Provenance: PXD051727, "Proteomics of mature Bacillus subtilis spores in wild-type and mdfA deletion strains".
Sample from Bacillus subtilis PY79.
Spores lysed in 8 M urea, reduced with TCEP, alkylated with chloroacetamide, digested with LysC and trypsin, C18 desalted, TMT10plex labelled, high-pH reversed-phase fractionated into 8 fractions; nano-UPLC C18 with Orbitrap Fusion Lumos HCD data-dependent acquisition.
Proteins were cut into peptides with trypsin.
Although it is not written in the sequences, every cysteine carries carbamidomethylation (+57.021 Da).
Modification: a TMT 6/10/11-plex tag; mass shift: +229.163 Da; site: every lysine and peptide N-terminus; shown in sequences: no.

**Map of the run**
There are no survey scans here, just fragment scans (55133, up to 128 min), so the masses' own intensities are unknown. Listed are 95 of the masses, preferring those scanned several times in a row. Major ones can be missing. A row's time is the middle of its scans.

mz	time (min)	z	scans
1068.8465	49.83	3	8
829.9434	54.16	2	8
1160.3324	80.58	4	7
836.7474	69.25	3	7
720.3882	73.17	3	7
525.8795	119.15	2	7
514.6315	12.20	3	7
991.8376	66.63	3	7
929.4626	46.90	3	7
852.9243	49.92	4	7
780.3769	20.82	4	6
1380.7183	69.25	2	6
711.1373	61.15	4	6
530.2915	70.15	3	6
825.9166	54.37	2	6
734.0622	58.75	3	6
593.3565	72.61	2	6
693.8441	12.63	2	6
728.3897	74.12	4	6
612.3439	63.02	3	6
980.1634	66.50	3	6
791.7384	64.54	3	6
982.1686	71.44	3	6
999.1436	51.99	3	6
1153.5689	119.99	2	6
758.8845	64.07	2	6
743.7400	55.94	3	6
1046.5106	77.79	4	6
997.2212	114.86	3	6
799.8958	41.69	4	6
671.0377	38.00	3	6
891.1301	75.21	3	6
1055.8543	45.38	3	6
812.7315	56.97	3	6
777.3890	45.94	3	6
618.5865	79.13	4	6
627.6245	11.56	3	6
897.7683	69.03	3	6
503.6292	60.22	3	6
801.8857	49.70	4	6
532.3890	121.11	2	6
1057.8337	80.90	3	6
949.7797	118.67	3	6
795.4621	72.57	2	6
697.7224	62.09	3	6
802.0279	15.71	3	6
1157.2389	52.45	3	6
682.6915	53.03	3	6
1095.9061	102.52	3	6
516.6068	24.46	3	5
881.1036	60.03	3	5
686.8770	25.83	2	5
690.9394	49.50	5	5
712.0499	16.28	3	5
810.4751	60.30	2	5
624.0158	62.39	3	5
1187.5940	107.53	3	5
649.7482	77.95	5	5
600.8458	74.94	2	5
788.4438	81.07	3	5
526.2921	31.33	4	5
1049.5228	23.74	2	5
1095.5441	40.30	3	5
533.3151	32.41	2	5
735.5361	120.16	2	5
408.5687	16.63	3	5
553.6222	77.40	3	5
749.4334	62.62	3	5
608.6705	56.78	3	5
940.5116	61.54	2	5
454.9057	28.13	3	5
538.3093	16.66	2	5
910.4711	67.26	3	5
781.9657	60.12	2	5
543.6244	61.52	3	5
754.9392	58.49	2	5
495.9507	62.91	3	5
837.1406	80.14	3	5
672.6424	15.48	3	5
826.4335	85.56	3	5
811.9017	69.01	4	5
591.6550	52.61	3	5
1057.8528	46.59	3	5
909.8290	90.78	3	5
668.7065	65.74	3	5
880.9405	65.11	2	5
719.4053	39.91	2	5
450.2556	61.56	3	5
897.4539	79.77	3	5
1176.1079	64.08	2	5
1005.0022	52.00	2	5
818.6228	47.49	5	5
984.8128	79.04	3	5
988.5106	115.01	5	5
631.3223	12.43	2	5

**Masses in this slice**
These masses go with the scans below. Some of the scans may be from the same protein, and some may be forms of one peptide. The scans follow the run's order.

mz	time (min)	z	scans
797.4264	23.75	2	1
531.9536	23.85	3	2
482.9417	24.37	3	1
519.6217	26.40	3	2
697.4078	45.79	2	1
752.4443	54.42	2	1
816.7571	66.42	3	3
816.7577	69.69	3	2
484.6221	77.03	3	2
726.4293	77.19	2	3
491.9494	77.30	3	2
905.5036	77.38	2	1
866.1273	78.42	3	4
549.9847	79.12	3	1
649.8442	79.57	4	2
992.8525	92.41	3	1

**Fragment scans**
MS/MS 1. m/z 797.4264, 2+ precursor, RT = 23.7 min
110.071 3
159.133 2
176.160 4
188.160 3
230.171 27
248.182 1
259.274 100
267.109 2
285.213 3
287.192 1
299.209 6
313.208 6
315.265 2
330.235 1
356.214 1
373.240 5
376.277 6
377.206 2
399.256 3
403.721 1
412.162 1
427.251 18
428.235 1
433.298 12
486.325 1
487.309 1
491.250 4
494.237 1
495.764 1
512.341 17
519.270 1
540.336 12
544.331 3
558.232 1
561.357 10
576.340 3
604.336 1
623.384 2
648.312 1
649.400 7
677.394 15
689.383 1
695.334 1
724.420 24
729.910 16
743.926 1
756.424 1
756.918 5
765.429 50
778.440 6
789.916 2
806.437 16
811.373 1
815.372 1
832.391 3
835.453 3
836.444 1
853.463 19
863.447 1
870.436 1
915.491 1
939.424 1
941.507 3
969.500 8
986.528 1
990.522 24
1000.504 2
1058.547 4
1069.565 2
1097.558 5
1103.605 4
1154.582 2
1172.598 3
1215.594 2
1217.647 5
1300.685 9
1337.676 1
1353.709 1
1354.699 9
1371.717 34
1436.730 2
Peptide matches:
* M(+15.99)NIHEYQGK (99%)
Protein: Succinate--CoA ligase [ADP-forming] subunit beta (sucC, P80886)
Interpreted peaks: 376.277 = y1 | 433.298 = y2 | 561.357 = y3 | 724.420 = y4 | 853.463 = y5 | 990.522 = y6 | 495.764 = y6^2+ | 1103.605 = y7 | 1217.647 = y8 | 377.206 = b1 | 491.250 = b2 | 604.336 = b3 | 870.436 = b5 | 544.331 = y3-NH3 | 835.453 = y5-H2O | 836.444 = y5-NH3 | 427.251 = b2-CH4SO | 540.336 = b3-CH4SO | 677.394 = b4-CH4SO | 806.437 = b5-CH4SO | 969.500 = b6-CH4SO | 1097.558 = b7-CH4SO | 1154.582 = b8-CH4SO | 576.340 = a3 | 765.429 = precursor-CH4SO^2+ | 494.237 = int NIHE | 558.232 = int HEYQ | 110.071 = immonium H | 230.171 = whole tag

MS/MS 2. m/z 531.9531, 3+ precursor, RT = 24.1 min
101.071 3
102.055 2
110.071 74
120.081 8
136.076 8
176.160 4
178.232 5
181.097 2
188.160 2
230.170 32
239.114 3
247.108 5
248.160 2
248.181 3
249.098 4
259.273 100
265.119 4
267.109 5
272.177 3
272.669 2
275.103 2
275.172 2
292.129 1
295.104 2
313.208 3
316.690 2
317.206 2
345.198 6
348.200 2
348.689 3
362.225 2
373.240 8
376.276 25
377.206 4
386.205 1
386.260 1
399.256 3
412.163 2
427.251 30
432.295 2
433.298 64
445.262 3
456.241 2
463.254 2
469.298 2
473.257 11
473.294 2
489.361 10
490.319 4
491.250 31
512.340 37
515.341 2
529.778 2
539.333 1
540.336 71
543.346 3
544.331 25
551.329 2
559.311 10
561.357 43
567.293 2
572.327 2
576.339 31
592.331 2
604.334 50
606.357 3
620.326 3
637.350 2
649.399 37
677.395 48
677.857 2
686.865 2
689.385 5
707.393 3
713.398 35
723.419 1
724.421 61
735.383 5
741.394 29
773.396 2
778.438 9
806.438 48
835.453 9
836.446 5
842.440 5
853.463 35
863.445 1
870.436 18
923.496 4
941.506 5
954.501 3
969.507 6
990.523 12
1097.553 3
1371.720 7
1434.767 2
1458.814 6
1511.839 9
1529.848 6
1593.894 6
The same neutral mass as scan 1, at another charge and at about the same time. Shared peaks include scan 1's b3, b5, y1, y2, y3, y4, y5 and y6.
Peptide matches:
* M(+15.99)NIHEYQGK (99%)
Protein: Succinate--CoA ligase [ADP-forming] subunit beta (sucC, P80886)
Interpreted peaks: 376.276 = y1 | 433.298 = y2 | 561.357 = y3 | 724.421 = y4 | 853.463 = y5 | 990.523 = y6 | 377.206 = b1 | 491.250 = b2 | 604.334 = b3 | 741.394 = b4 | 870.436 = b5 | 543.346 = y3-H2O | 544.331 = y3-NH3 | 272.669 = y3-NH3^2+ | 707.393 = y4-NH3 | 835.453 = y5-H2O | 427.251 = b2-CH4SO | 540.336 = b3-CH4SO | 677.395 = b4-CH4SO | 806.438 = b5-CH4SO | 969.507 = b6-CH4SO | 1097.553 = b7-CH4SO | 463.254 = a2 | 576.339 = a3 | 713.398 = a4 | 842.440 = a5 | 239.114 = int HE-CO | 249.098 = int HE-H2O | 267.109 = int HE | 292.129 = int YQ | 101.071 = immonium Q | 102.055 = immonium E | 110.071 = immonium H | 136.076 = immonium Y | 230.170 = whole tag

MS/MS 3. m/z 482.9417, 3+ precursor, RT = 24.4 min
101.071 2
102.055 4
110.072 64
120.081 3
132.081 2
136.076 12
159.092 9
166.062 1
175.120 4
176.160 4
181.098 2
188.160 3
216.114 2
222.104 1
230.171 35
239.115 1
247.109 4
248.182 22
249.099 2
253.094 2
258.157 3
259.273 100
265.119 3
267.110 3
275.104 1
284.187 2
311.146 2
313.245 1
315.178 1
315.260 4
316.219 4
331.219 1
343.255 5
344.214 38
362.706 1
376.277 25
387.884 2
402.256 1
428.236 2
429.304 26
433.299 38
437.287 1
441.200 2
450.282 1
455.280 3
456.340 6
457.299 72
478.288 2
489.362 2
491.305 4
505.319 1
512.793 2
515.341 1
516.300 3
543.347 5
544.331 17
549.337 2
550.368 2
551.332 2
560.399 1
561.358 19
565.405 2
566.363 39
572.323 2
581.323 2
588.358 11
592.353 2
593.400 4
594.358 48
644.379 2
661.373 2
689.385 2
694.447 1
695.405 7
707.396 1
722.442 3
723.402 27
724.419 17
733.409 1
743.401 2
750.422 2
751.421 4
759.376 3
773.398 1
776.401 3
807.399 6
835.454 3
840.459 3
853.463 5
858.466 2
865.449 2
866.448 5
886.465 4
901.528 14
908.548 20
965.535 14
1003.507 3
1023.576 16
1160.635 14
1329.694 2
Compared with scan 2, this peptide measures about 147.03 Da lighter. The peaks in common include scan 2's y1, y2, y3, y4 and y5. Shifted by that mass: that scan's b2 to 344.214 (b1 here), b3 to 457.299 (b2 here), b4 to 594.358 (b3 here), b5 to 723.402 (b4 here).
Peptide matches:
* NIHEYQGK (99%)
Protein: Succinate--CoA ligase [ADP-forming] subunit beta (sucC, P80886)
Interpreted peaks: 376.277 = y1 | 433.299 = y2 | 561.358 = y3 | 724.419 = y4 | 853.463 = y5 | 344.214 = b1 | 457.299 = b2 | 594.358 = b3 | 723.402 = b4 | 886.465 = b5 | 543.347 = y3-H2O | 544.331 = y3-NH3 | 707.396 = y4-NH3 | 835.454 = y5-H2O | 316.219 = a1 | 429.304 = a2 | 566.363 = a3 | 695.405 = a4 | 858.466 = a5 | 239.115 = int HE-CO | 249.099 = int HE-H2O | 267.110 = int HE | 101.071 = immonium Q | 102.055 = immonium E | 110.072 = immonium H | 136.076 = immonium Y | 230.171 = whole tag

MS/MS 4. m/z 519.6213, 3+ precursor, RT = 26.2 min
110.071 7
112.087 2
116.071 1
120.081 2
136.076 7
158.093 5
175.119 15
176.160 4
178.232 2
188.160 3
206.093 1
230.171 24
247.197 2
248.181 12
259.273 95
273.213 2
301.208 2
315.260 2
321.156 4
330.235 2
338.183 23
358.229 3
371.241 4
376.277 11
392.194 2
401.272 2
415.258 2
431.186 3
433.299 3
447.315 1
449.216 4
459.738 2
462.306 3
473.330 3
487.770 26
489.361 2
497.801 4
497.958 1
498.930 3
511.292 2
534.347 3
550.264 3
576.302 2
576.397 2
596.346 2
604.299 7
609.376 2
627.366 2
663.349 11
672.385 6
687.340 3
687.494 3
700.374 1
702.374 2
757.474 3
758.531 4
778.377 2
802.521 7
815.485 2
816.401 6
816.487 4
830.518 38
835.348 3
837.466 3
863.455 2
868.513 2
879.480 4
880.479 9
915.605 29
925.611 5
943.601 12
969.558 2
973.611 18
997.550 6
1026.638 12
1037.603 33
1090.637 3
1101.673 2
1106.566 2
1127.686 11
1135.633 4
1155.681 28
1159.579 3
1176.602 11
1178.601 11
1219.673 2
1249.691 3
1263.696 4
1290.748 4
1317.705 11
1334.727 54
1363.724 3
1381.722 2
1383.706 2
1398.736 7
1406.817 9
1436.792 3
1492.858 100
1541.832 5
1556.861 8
Peptide matches:
* QKDIM(+15.99)EYR (99%)
Protein: Succinate--CoA ligase [ADP-forming] subunit beta (sucC, P80886)
Interpreted peaks: 175.119 = y1 | 338.183 = y2 | 358.229 = b1 | 830.518 = b3 | 943.601 = b4 | 1090.637 = b5 | 1219.673 = b6 | 158.093 = y1-NH3 | 321.156 = y2-NH3 | 449.216 = y3-H2O | 550.264 = y4-CH4SO | 663.349 = y5-CH4SO | 778.377 = y6-CH4SO | 1135.633 = y7-CH4SO | 1026.638 = b5-CH4SO | 1155.681 = b6-CH4SO | 330.235 = a1 | 687.494 = a2 | 802.521 = a3 | 915.605 = a4 | 1556.861 = precursor | 112.087 = immonium R-NH3 | 136.076 = immonium Y | 230.171 = whole tag

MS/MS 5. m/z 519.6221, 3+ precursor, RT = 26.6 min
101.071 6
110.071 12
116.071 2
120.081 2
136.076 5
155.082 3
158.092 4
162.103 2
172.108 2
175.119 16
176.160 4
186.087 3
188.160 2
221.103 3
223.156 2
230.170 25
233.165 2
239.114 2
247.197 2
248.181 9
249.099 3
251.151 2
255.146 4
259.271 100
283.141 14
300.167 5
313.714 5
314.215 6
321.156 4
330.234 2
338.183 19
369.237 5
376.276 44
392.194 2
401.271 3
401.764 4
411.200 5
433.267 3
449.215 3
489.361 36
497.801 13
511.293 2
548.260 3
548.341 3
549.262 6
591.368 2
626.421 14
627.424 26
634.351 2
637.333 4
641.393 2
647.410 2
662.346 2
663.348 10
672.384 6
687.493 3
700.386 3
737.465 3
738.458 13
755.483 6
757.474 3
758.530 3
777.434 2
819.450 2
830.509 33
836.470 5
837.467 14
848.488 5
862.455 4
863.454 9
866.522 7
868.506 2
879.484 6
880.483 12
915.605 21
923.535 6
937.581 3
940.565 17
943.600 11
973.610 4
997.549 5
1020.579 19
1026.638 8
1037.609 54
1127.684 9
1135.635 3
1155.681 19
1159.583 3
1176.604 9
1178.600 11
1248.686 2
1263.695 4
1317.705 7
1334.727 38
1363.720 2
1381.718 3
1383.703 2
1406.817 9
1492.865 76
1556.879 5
Same precursor as scan 4 and at about the same time. Shared peaks include scan 4's b3, b4, y1 and y2.
Peptide matches:
* QKDIM(+15.99)EYR (90%)
Protein: Succinate--CoA ligase [ADP-forming] subunit beta (sucC, P80886)
Interpreted peaks: 175.119 = y1 | 338.183 = y2 | 830.509 = b3 | 943.600 = b4 | 158.092 = y1-NH3 | 321.156 = y2-NH3 | 449.215 = y3-H2O | 663.348 = y5-CH4SO | 1135.635 = y7-CH4SO | 1026.638 = b5-CH4SO | 1155.681 = b6-CH4SO | 330.234 = a1 | 687.493 = a2 | 915.605 = a4 | 101.071 = immonium Q | 136.076 = immonium Y | 230.170 = whole tag

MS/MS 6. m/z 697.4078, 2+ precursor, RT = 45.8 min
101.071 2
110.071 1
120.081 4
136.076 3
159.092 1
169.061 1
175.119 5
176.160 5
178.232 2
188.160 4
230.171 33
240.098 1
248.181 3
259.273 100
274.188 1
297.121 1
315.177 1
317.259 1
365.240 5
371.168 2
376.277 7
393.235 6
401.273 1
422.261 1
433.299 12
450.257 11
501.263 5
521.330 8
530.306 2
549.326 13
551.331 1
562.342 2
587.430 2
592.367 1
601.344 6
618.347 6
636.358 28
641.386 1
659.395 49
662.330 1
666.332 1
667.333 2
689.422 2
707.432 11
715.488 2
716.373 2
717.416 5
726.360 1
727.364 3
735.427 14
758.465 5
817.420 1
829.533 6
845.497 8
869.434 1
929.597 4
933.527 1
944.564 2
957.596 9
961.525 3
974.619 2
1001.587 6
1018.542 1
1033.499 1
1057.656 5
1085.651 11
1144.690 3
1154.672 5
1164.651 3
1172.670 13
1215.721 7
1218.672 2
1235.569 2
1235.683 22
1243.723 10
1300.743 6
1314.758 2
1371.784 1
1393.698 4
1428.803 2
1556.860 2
Peptide matches:
* YGVSVPEGK (99%)
Protein: Succinate--CoA ligase [ADP-forming] subunit beta (sucC, P80886)
Interpreted peaks: 376.277 = y1 | 433.299 = y2 | 562.342 = y3 | 659.395 = y4 | 758.465 = y5 | 845.497 = y6 | 944.564 = y7 | 1001.587 = y8 | 393.235 = b1 | 450.257 = b2 | 549.326 = b3 | 636.358 = b4 | 735.427 = b5 | 961.525 = b7 | 1018.542 = b8 | 641.386 = y4-H2O | 618.347 = b4-H2O | 717.416 = b5-H2O | 365.240 = a1 | 422.261 = a2 | 521.330 = a3 | 707.432 = a5 | 933.527 = a7 | 136.076 = immonium Y | 230.171 = whole tag

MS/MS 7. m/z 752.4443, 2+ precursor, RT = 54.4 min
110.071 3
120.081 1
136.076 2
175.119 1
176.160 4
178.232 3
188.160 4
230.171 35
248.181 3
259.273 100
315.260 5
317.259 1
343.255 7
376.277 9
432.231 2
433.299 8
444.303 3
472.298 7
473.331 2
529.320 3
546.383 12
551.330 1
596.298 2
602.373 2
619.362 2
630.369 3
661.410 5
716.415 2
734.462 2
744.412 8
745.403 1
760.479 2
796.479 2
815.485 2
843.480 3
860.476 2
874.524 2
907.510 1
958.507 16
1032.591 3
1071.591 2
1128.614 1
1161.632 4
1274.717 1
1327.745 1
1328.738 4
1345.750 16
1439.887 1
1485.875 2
Peptide matches:
* LEGTNVDLGK (99%)
Protein: Succinate--CoA ligase [ADP-forming] subunit beta (sucC, P80886)
Interpreted peaks: 376.277 = y1 | 433.299 = y2 | 546.383 = y3 | 661.410 = y4 | 760.479 = y5 | 874.524 = y6 | 1032.591 = y8 | 1161.632 = y9 | 343.255 = b1 | 472.298 = b2 | 529.320 = b3 | 630.369 = b4 | 744.412 = b5 | 843.480 = b6 | 958.507 = b7 | 1071.591 = b8 | 1128.614 = b9 | 315.260 = a1 | 444.303 = a2 | 602.373 = a4 | 716.415 = a5 | 815.485 = a6 | 230.171 = whole tag

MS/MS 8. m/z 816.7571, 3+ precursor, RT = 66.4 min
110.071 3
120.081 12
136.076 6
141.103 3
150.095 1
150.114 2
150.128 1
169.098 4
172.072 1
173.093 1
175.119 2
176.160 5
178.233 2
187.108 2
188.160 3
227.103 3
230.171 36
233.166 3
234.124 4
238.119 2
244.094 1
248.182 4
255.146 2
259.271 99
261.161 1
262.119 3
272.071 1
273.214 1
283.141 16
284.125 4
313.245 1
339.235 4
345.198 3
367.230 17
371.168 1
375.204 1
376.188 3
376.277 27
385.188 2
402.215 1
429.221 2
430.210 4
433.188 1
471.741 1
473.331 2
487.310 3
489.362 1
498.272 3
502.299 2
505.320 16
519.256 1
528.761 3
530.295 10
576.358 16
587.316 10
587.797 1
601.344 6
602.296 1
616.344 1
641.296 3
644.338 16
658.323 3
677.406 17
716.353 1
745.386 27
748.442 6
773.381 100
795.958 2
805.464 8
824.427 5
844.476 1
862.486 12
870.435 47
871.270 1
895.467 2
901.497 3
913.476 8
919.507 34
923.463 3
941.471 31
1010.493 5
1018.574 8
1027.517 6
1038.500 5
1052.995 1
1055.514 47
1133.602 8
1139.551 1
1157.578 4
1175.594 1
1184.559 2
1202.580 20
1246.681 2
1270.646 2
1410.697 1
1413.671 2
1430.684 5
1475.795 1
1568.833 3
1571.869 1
Peptide matches:
* HYGGEPANFLDVGGGATAEK (99%)
Protein: Succinate--CoA ligase [ADP-forming] subunit beta (sucC, P80886)
Interpreted peaks: 376.277 = y1 | 505.320 = y2 | 576.358 = y3 | 677.406 = y4 | 748.442 = y5 | 805.464 = y6 | 862.486 = y7 | 919.507 = y8 | 1018.574 = y9 | 1133.602 = y10 | 1246.681 = y11 | 367.230 = b1 | 530.295 = b2 | 587.316 = b3 | 644.338 = b4 | 773.381 = b5 | 870.435 = b6 | 941.471 = b7 | 1055.514 = b8 | 1202.580 = b9 | 1430.684 = b11 | 487.310 = y2-H2O | 844.476 = y7-H2O | 901.497 = y8-H2O | 923.463 = b7-H2O | 519.256 = b8-H2O^2+ | 1413.671 = b11-NH3 | 339.235 = a1 | 502.299 = a2 | 616.344 = a4 | 745.386 = a5 | 913.476 = a7 | 1027.517 = a8 | 141.103 = int PA-CO | 169.098 = int PA | 172.072 = int GGG | 173.093 = int AT | 227.103 = int EP | 233.166 = int FL-CO | 234.124 = int NF-CO | 244.094 = int GGE | 261.161 = int FL | 262.119 = int NF | 283.141 = int PAN | 284.125 = int GEP | 375.204 = int NFL | 376.188 = int FLD | 430.210 = int PANF | 658.323 = int PANFLD | 110.071 = immonium H | 120.081 = immonium F | 136.076 = immonium Y | 230.171 = whole tag

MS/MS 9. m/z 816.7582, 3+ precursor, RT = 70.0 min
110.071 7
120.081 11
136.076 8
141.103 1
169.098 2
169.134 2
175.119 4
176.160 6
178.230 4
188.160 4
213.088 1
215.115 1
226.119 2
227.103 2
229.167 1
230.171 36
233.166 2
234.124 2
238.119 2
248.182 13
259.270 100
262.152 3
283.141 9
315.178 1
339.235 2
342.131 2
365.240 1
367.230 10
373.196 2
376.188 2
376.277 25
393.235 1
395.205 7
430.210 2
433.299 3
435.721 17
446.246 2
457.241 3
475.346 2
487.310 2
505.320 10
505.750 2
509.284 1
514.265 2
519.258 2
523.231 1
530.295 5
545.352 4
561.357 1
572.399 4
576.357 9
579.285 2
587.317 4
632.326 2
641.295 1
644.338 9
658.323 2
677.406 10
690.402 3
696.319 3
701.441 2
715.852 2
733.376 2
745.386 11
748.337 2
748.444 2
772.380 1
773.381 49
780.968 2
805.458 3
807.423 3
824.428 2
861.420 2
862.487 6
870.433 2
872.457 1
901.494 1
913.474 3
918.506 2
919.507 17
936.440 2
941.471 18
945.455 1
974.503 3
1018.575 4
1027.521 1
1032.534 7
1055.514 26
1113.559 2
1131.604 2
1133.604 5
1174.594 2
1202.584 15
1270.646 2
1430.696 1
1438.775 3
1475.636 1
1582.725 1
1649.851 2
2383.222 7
The same precursor as scan 8, but 4 min later. Recurring here: that scan's y3, y4, y5, y6, y7, y8, y9 and y10.
Peptide matches:
* HYGGEPANFLDVGGGATAEK (99%)
Protein: Succinate--CoA ligase [ADP-forming] subunit beta (sucC, P80886)
Interpreted peaks: 376.277 = y1 | 505.320 = y2 | 576.357 = y3 | 677.406 = y4 | 748.444 = y5 | 805.458 = y6 | 862.487 = y7 | 919.507 = y8 | 1018.575 = y9 | 1133.604 = y10 | 367.230 = b1 | 530.295 = b2 | 587.317 = b3 | 644.338 = b4 | 773.381 = b5 | 870.433 = b6 | 435.721 = b6^2+ | 941.471 = b7 | 1055.514 = b8 | 1202.584 = b9 | 1430.696 = b11 | 715.852 = b11^2+ | 487.310 = y2-H2O | 901.494 = y8-H2O | 519.258 = b8-H2O^2+ | 339.235 = a1 | 745.386 = a5 | 913.474 = a7 | 1027.521 = a8 | 1174.594 = a9 | 141.103 = int PA-CO | 169.098 = int PA | 227.103 = int EP | 283.141 = int PAN | 376.188 = int FLD | 430.210 = int PANF | 658.323 = int PANFLD | 110.071 = immonium H | 120.081 = immonium F | 136.076 = immonium Y | 230.171 = whole tag

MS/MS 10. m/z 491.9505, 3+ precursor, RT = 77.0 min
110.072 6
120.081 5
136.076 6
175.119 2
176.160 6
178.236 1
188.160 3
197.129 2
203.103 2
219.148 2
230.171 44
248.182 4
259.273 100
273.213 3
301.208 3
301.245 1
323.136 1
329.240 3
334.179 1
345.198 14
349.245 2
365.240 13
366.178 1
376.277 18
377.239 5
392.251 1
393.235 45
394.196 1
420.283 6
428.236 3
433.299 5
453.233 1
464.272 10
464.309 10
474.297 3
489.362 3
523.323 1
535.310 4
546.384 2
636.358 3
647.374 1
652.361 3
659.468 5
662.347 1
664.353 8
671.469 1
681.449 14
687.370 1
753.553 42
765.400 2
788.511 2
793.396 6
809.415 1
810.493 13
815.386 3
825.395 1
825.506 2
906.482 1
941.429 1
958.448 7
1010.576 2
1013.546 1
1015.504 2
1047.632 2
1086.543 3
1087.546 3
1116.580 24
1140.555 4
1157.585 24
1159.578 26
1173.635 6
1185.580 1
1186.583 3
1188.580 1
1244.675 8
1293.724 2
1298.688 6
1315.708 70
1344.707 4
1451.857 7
Peptide matches:
* AYAEELLGK and a sodium ion in place of a proton (+21.982 Da), position not fixed by the fragments (40%)
Protein: Succinate--CoA ligase [ADP-forming] subunit beta (sucC, P80886), if the peptide is right
Interpreted peaks: 376.277 = y1 | 433.299 = y2 | 546.384 = y3 | 659.468 = y4 | 810.493 = y5 | 1010.576 = y7 | 1173.635 = y8 | 301.208 = b1 | 464.272 = b2 | 535.310 = b3 | 664.353 = b4 | 273.213 = a1 | 636.358 = a4 | 136.076 = immonium Y | 230.171 = whole tag

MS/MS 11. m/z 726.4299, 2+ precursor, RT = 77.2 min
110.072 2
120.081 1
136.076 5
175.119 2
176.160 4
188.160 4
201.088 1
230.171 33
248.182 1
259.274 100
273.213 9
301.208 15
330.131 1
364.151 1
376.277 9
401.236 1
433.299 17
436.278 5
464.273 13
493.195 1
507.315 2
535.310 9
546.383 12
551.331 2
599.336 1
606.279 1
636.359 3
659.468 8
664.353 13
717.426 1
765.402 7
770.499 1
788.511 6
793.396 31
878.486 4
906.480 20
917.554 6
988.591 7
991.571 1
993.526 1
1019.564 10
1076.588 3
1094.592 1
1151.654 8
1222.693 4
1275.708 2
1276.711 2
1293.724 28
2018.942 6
Peptide matches:
* AYAEELLGK (99%)
Protein: Succinate--CoA ligase [ADP-forming] subunit beta (sucC, P80886)
Interpreted peaks: 376.277 = y1 | 433.299 = y2 | 546.383 = y3 | 659.468 = y4 | 788.511 = y5 | 917.554 = y6 | 988.591 = y7 | 1151.654 = y8 | 301.208 = b1 | 464.273 = b2 | 535.310 = b3 | 664.353 = b4 | 793.396 = b5 | 906.480 = b6 | 1019.564 = b7 | 1076.588 = b8 | 770.499 = y5-H2O | 273.213 = a1 | 436.278 = a2 | 507.315 = a3 | 636.359 = a4 | 765.402 = a5 | 878.486 = a6 | 991.571 = a7 | 717.426 = precursor-H2O^2+ | 201.088 = int AE | 330.131 = int AEE | 364.151 = int YAE | 493.195 = int YAEE | 136.076 = immonium Y | 230.171 = whole tag

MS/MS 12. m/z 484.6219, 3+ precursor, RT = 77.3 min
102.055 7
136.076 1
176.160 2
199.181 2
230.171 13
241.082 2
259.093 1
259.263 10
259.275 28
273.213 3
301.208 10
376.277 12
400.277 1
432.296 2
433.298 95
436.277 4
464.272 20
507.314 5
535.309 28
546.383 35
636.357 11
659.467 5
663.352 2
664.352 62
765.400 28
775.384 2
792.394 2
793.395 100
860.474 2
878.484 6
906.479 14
The same neutral mass as scan 11, at another charge and at about the same time. The peaks in common include scan 11's b3, b4, b5, b6, y1, y2, y3 and y4.
Peptide matches:
* AYAEELLGK (99%)
Protein: Succinate--CoA ligase [ADP-forming] subunit beta (sucC, P80886)
Interpreted peaks: 376.277 = y1 | 433.298 = y2 | 546.383 = y3 | 659.467 = y4 | 301.208 = b1 | 464.272 = b2 | 535.309 = b3 | 664.352 = b4 | 793.395 = b5 | 906.479 = b6 | 775.384 = b5-H2O | 273.213 = a1 | 436.277 = a2 | 507.314 = a3 | 636.357 = a4 | 765.400 = a5 | 878.484 = a6 | 241.082 = int EE-H2O | 259.093 = int EE | 102.055 = immonium E | 136.076 = immonium Y | 230.171 = whole tag

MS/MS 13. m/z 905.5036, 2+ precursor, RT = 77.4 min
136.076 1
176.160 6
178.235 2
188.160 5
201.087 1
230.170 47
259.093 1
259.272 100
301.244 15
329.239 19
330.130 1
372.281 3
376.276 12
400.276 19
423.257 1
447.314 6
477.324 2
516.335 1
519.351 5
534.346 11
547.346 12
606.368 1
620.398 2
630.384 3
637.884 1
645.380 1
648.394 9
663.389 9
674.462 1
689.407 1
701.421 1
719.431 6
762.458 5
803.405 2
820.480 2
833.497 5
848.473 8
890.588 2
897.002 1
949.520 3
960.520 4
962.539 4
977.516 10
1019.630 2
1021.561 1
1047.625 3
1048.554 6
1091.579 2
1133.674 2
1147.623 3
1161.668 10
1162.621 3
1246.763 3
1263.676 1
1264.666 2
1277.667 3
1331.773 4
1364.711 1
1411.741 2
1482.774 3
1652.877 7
Peptide matches:
* VAFTAEEAVESAK (99%)
Protein: Succinate--CoA ligase [ADP-forming] subunit beta (sucC, P80886)
Interpreted peaks: 376.276 = y1 | 447.314 = y2 | 534.346 = y3 | 663.389 = y4 | 762.458 = y5 | 833.497 = y6 | 962.539 = y7 | 1091.579 = y8 | 1162.621 = y9 | 1263.676 = y10 | 329.239 = b1 | 400.276 = b2 | 547.346 = b3 | 648.394 = b4 | 719.431 = b5 | 848.473 = b6 | 977.516 = b7 | 1048.554 = b8 | 1147.623 = b9 | 516.335 = y3-H2O | 645.380 = y4-H2O | 630.384 = b4-H2O | 701.421 = b5-H2O | 301.244 = a1 | 372.281 = a2 | 519.351 = a3 | 620.398 = a4 | 820.480 = a6 | 949.520 = a7 | 201.087 = int AE | 259.093 = int EE | 330.130 = int AEE | 230.170 = whole tag

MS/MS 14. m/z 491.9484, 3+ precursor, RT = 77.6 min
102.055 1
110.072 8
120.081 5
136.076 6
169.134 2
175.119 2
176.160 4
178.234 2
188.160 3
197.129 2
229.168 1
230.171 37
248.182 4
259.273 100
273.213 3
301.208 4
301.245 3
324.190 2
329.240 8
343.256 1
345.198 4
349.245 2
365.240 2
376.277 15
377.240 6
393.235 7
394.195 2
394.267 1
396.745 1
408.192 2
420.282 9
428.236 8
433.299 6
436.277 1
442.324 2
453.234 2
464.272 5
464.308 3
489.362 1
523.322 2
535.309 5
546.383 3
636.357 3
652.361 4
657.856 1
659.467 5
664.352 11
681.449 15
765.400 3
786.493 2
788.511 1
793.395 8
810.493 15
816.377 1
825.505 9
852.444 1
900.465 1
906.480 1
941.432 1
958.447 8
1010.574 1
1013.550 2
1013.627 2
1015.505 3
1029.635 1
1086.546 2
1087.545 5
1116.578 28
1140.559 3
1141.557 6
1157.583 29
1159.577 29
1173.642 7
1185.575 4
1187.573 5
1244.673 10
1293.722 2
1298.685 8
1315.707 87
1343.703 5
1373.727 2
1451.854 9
Peptide matches:
* AYAEELLGK with a sodium ion in place of a proton (+21.982 Da); the site is not settled (40%)
Protein: Succinate--CoA ligase [ADP-forming] subunit beta (sucC, P80886), if the peptide is right
Interpreted peaks: 376.277 = y1 | 433.299 = y2 | 546.383 = y3 | 659.467 = y4 | 810.493 = y5 | 1010.574 = y7 | 1173.642 = y8 | 301.208 = b1 | 464.272 = b2 | 535.309 = b3 | 664.352 = b4 | 396.745 = y5-H2O^2+ | 273.213 = a1 | 436.277 = a2 | 636.357 = a4 | 102.055 = immonium E | 136.076 = immonium Y | 230.171 = whole tag

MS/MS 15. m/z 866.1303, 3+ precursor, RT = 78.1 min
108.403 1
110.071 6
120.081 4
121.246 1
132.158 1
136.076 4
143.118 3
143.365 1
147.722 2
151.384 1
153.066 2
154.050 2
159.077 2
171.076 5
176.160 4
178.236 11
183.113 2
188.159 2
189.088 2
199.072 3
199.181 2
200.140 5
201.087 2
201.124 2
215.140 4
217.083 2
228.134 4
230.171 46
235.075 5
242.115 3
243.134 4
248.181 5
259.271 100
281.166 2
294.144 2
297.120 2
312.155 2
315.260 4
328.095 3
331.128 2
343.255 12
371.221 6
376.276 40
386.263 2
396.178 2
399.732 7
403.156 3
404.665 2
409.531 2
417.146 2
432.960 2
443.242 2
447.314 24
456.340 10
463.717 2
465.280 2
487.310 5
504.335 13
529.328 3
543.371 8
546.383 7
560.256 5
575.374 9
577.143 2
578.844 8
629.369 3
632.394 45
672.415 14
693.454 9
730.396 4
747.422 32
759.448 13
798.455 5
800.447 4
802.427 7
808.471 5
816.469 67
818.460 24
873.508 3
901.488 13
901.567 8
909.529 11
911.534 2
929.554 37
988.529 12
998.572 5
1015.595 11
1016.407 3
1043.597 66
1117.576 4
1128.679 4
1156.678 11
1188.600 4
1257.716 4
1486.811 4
Peptide matches:
* ILSESGLNITSAESM(+15.99)ADGAQK (90%)
Protein: Succinate--CoA ligase [ADP-forming] subunit beta (sucC, P80886)
Interpreted peaks: 376.276 = y1 | 504.335 = y2 | 575.374 = y3 | 632.394 = y4 | 747.422 = y5 | 818.460 = y6 | 343.255 = b1 | 456.340 = b2 | 543.371 = b3 | 672.415 = b4 | 759.448 = b5 | 816.469 = b6 | 929.554 = b7 | 1043.597 = b8 | 1156.678 = b9 | 487.310 = y2-NH3 | 730.396 = y5-NH3 | 800.447 = y6-H2O | 988.529 = y8-CH4SO | 1117.576 = y9-CH4SO | 798.455 = b6-H2O | 315.260 = a1 | 1015.595 = a8 | 1128.679 = a9 | 159.077 = int SA | 171.076 = int TS-H2O | 183.113 = int LS-H2O | 189.088 = int TS | 199.072 = int SE-H2O | 200.140 = int LN-CO | 201.087 = int AE | 201.124 = int LS | 215.140 = int IT | 217.083 = int SE | 228.134 = int LN | 235.075 = int SM(+15.99) | 230.171 = whole tag

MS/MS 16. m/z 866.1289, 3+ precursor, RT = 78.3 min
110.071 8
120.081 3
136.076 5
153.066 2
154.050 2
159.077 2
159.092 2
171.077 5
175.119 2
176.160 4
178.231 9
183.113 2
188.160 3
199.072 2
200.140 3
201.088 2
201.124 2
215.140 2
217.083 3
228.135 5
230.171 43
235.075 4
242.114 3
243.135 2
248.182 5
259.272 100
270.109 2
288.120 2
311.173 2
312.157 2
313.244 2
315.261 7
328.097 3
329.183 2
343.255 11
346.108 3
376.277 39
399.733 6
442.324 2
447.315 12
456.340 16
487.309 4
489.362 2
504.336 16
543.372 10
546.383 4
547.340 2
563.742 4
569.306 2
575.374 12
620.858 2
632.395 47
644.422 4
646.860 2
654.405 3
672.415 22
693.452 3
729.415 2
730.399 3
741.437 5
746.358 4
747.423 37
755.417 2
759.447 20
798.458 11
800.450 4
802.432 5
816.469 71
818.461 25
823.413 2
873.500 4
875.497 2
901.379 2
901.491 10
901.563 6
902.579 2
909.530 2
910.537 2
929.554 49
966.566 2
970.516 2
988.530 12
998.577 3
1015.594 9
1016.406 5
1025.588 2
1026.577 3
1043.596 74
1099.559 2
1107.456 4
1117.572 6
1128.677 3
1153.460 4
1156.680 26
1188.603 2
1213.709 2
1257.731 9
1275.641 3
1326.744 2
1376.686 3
The same precursor as scan 15 and at about the same time. The peaks in common include scan 15's b8, b9, y1, y2, y3, y4, y5 and y6.
Peptide matches:
* ILSESGLNITSAESM(+15.99)ADGAQK (90%)
Protein: Succinate--CoA ligase [ADP-forming] subunit beta (sucC, P80886)
Interpreted peaks: 376.277 = y1 | 504.336 = y2 | 575.374 = y3 | 632.395 = y4 | 747.423 = y5 | 818.461 = y6 | 343.255 = b1 | 456.340 = b2 | 543.372 = b3 | 672.415 = b4 | 759.447 = b5 | 816.469 = b6 | 929.554 = b7 | 1043.596 = b8 | 1156.680 = b9 | 1257.731 = b10 | 487.309 = y2-NH3 | 729.415 = y5-H2O | 730.399 = y5-NH3 | 800.450 = y6-H2O | 901.491 = y7-CH4SO | 988.530 = y8-CH4SO | 1117.572 = y9-CH4SO | 1188.603 = y10-CH4SO | 1275.641 = y11-CH4SO | 1376.686 = y12-CH4SO | 654.405 = b4-H2O | 741.437 = b5-H2O | 798.458 = b6-H2O | 1025.588 = b8-H2O | 1026.577 = b8-NH3 | 1326.744 = b11-H2O | 315.261 = a1 | 644.422 = a4 | 901.563 = a7 | 159.077 = int SA | 183.113 = int LS-H2O | 199.072 = int SE-H2O | 200.140 = int LN-CO | 201.088 = int AE | 201.124 = int LS | 215.140 = int IT | 217.083 = int SE | 228.135 = int LN | 235.075 = int SM(+15.99) | 270.109 = int SAE-H2O | 288.120 = int SAE | 311.173 = int NIT-H2O | 329.183 = int NIT | 230.171 = whole tag

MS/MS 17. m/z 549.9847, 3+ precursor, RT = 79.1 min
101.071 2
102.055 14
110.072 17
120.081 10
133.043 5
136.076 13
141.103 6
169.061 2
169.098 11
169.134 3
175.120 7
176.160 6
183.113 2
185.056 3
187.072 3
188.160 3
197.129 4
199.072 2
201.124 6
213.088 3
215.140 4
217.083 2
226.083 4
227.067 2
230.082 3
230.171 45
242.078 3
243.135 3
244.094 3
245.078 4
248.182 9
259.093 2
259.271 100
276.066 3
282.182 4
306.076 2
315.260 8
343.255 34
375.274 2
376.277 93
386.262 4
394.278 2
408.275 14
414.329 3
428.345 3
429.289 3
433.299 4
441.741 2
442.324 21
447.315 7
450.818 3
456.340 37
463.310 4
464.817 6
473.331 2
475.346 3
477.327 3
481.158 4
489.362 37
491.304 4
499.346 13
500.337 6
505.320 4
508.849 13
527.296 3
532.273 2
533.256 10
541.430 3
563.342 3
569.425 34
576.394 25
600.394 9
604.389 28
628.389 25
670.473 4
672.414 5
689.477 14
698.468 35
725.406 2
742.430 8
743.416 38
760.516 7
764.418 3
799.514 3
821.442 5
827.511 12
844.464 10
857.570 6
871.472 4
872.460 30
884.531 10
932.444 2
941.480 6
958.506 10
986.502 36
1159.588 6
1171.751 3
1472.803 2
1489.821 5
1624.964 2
Peptide matches:
* LLIEEGCDIK (99%)
Protein: Succinate--CoA ligase [ADP-forming] subunit beta (sucC, P80886)
Interpreted peaks: 376.277 = y1 | 489.362 = y2 | 604.389 = y3 | 764.418 = y4 | 821.442 = y5 | 343.255 = b1 | 456.340 = b2 | 569.425 = b3 | 698.468 = b4 | 827.511 = b5 | 884.531 = b6 | 1159.588 = b8 | 315.260 = a1 | 428.345 = a2 | 541.430 = a3 | 670.473 = a4 | 799.514 = a5 | 102.055 = immonium E | 133.043 = immonium C(cam) | 230.171 = whole tag

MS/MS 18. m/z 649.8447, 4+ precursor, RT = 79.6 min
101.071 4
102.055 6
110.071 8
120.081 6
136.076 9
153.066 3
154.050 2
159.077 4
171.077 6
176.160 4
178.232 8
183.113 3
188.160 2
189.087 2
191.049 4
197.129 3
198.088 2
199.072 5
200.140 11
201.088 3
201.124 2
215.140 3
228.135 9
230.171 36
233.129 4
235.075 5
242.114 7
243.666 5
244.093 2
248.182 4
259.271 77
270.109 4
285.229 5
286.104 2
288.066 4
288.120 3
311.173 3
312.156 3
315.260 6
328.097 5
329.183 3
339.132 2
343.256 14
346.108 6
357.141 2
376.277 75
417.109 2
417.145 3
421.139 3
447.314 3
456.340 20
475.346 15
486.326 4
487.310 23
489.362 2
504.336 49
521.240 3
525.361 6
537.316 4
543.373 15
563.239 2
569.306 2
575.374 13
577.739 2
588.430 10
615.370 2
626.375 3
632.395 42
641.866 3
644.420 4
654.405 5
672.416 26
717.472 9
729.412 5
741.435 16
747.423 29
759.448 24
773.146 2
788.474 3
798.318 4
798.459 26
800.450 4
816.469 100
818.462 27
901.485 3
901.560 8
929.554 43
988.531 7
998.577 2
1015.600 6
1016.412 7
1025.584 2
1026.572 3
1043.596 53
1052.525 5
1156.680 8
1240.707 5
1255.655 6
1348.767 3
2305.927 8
Same neutral mass as scan 16, in a different charge state. Recurring here: that scan's b8, b9, y1, y2, y3, y4, y5 and y6.
Peptide matches:
* ILSESGLNITSAESM(+15.99)ADGAQK (99%)
Protein: Succinate--CoA ligase [ADP-forming] subunit beta (sucC, P80886)
Interpreted peaks: 376.277 = y1 | 504.336 = y2 | 575.374 = y3 | 632.395 = y4 | 747.423 = y5 | 818.462 = y6 | 1052.525 = y8 | 343.256 = b1 | 456.340 = b2 | 543.373 = b3 | 672.416 = b4 | 759.448 = b5 | 816.469 = b6 | 929.554 = b7 | 1043.596 = b8 | 1156.680 = b9 | 486.326 = y2-H2O | 487.310 = y2-NH3 | 615.370 = y4-NH3 | 729.412 = y5-H2O | 800.450 = y6-H2O | 988.531 = y8-CH4SO | 525.361 = b3-H2O | 654.405 = b4-H2O | 741.435 = b5-H2O | 798.459 = b6-H2O | 1025.584 = b8-H2O | 1026.572 = b8-NH3 | 1240.707 = b10-NH3 | 315.260 = a1 | 644.420 = a4 | 788.474 = a6 | 901.560 = a7 | 1015.600 = a8 | 159.077 = int SA | 171.077 = int TS-H2O | 183.113 = int LS-H2O | 189.087 = int TS | 197.129 = int IT-H2O | 200.140 = int LN-CO | 201.088 = int AE | 201.124 = int LS | 215.140 = int IT | 228.135 = int LN | 235.075 = int SM(+15.99) | 244.093 = int ADG | 270.109 = int SAE-H2O | 288.120 = int SAE | 311.173 = int NIT-H2O | 329.183 = int NIT | 421.139 = int SM(+15.99)AD | 101.071 = immonium Q | 102.055 = immonium E | 230.171 = whole tag

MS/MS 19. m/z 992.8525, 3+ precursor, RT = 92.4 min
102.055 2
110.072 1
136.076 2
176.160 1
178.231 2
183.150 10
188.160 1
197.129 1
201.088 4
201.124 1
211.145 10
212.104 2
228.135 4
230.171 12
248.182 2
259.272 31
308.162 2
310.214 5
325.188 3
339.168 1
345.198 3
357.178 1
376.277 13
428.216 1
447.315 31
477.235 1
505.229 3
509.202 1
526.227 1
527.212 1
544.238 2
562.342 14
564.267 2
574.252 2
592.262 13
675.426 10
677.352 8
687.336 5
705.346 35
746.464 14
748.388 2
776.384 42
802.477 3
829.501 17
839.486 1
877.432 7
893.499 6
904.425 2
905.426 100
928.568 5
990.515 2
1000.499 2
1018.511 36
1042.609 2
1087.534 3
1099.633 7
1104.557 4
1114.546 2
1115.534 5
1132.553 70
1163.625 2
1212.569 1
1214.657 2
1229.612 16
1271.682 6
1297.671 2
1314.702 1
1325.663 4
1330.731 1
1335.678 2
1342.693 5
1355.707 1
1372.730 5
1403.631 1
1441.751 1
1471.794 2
Peptide matches:
* DCSIAEINPLVVTGDGNVM(+15.99)ALDAK (99%)
Protein: Succinate--CoA ligase [ADP-forming] subunit beta (sucC, P80886)
Interpreted peaks: 376.277 = y1 | 447.315 = y2 | 562.342 = y3 | 675.426 = y4 | 746.464 = y5 | 893.499 = y6 | 1163.625 = y9 | 1335.678 = y11 | 345.198 = b1 | 505.229 = b2 | 592.262 = b3 | 705.346 = b4 | 776.384 = b5 | 905.426 = b6 | 1018.511 = b7 | 1132.553 = b8 | 1229.612 = b9 | 1342.693 = b10 | 1441.751 = b11 | 829.501 = y6-CH4SO | 928.568 = y7-CH4SO | 1042.609 = y8-CH4SO | 1099.633 = y9-CH4SO | 1214.657 = y10-CH4SO | 1271.682 = y11-CH4SO | 1372.730 = y12-CH4SO | 1471.794 = y13-CH4SO | 574.252 = b3-H2O | 687.336 = b4-H2O | 1000.499 = b7-H2O | 1114.546 = b8-H2O | 1115.534 = b8-NH3 | 1325.663 = b10-NH3 | 477.235 = a2 | 564.267 = a3 | 677.352 = a4 | 748.388 = a5 | 877.432 = a6 | 990.515 = a7 | 1104.557 = a8 | 1314.702 = a10 | 183.150 = int PL-CO | 201.088 = int AE | 201.124 = int SI | 211.145 = int PL | 212.104 = int NP | 228.135 = int IN | 310.214 = int PLV | 325.188 = int INP | 339.168 = int EIN-H2O | 357.178 = int EIN | 428.216 = int AEIN | 102.055 = immonium E | 230.171 = whole tag

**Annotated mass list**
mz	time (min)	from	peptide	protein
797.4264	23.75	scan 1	M(+15.99)NIHEYQGK	sucC
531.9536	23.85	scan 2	M(+15.99)NIHEYQGK	sucC
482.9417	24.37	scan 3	NIHEYQGK	sucC
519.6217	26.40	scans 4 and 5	QKDIM(+15.99)EYR	sucC
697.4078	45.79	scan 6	YGVSVPEGK	sucC
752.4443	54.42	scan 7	LEGTNVDLGK	sucC
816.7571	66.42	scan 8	HYGGEPANFLDVGGGATAEK	sucC
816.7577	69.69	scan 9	HYGGEPANFLDVGGGATAEK	sucC
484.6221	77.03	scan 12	AYAEELLGK	sucC
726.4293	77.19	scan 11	AYAEELLGK	sucC
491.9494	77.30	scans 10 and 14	AYAEELLGK and a sodium ion in place of a proton (+21.982 Da), position not fixed by the fragments (only a guess)	sucC, if the peptide is right
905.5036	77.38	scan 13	VAFTAEEAVESAK	sucC
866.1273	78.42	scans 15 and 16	ILSESGLNITSAESM(+15.99)ADGAQK	sucC
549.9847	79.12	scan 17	LLIEEGCDIK	sucC
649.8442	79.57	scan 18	ILSESGLNITSAESM(+15.99)ADGAQK	sucC
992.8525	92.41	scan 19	DCSIAEINPLVVTGDGNVM(+15.99)ALDAK	sucC

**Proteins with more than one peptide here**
- Scans 1, 2, 3, 4, 5, 6, 7, 8, 9, 11, 12, 13, 15, 16, 17, 18 and 19: 11 peptides of Succinate--CoA ligase [ADP-forming] subunit beta (sucC, P80886). These scans cover residues 1-9, 15-36, 71-79, 96-105, 192-215, 226-233, 278-297, 349-358 and 360-380 of its 385 residues. Scans 10 and 14 may belong here too.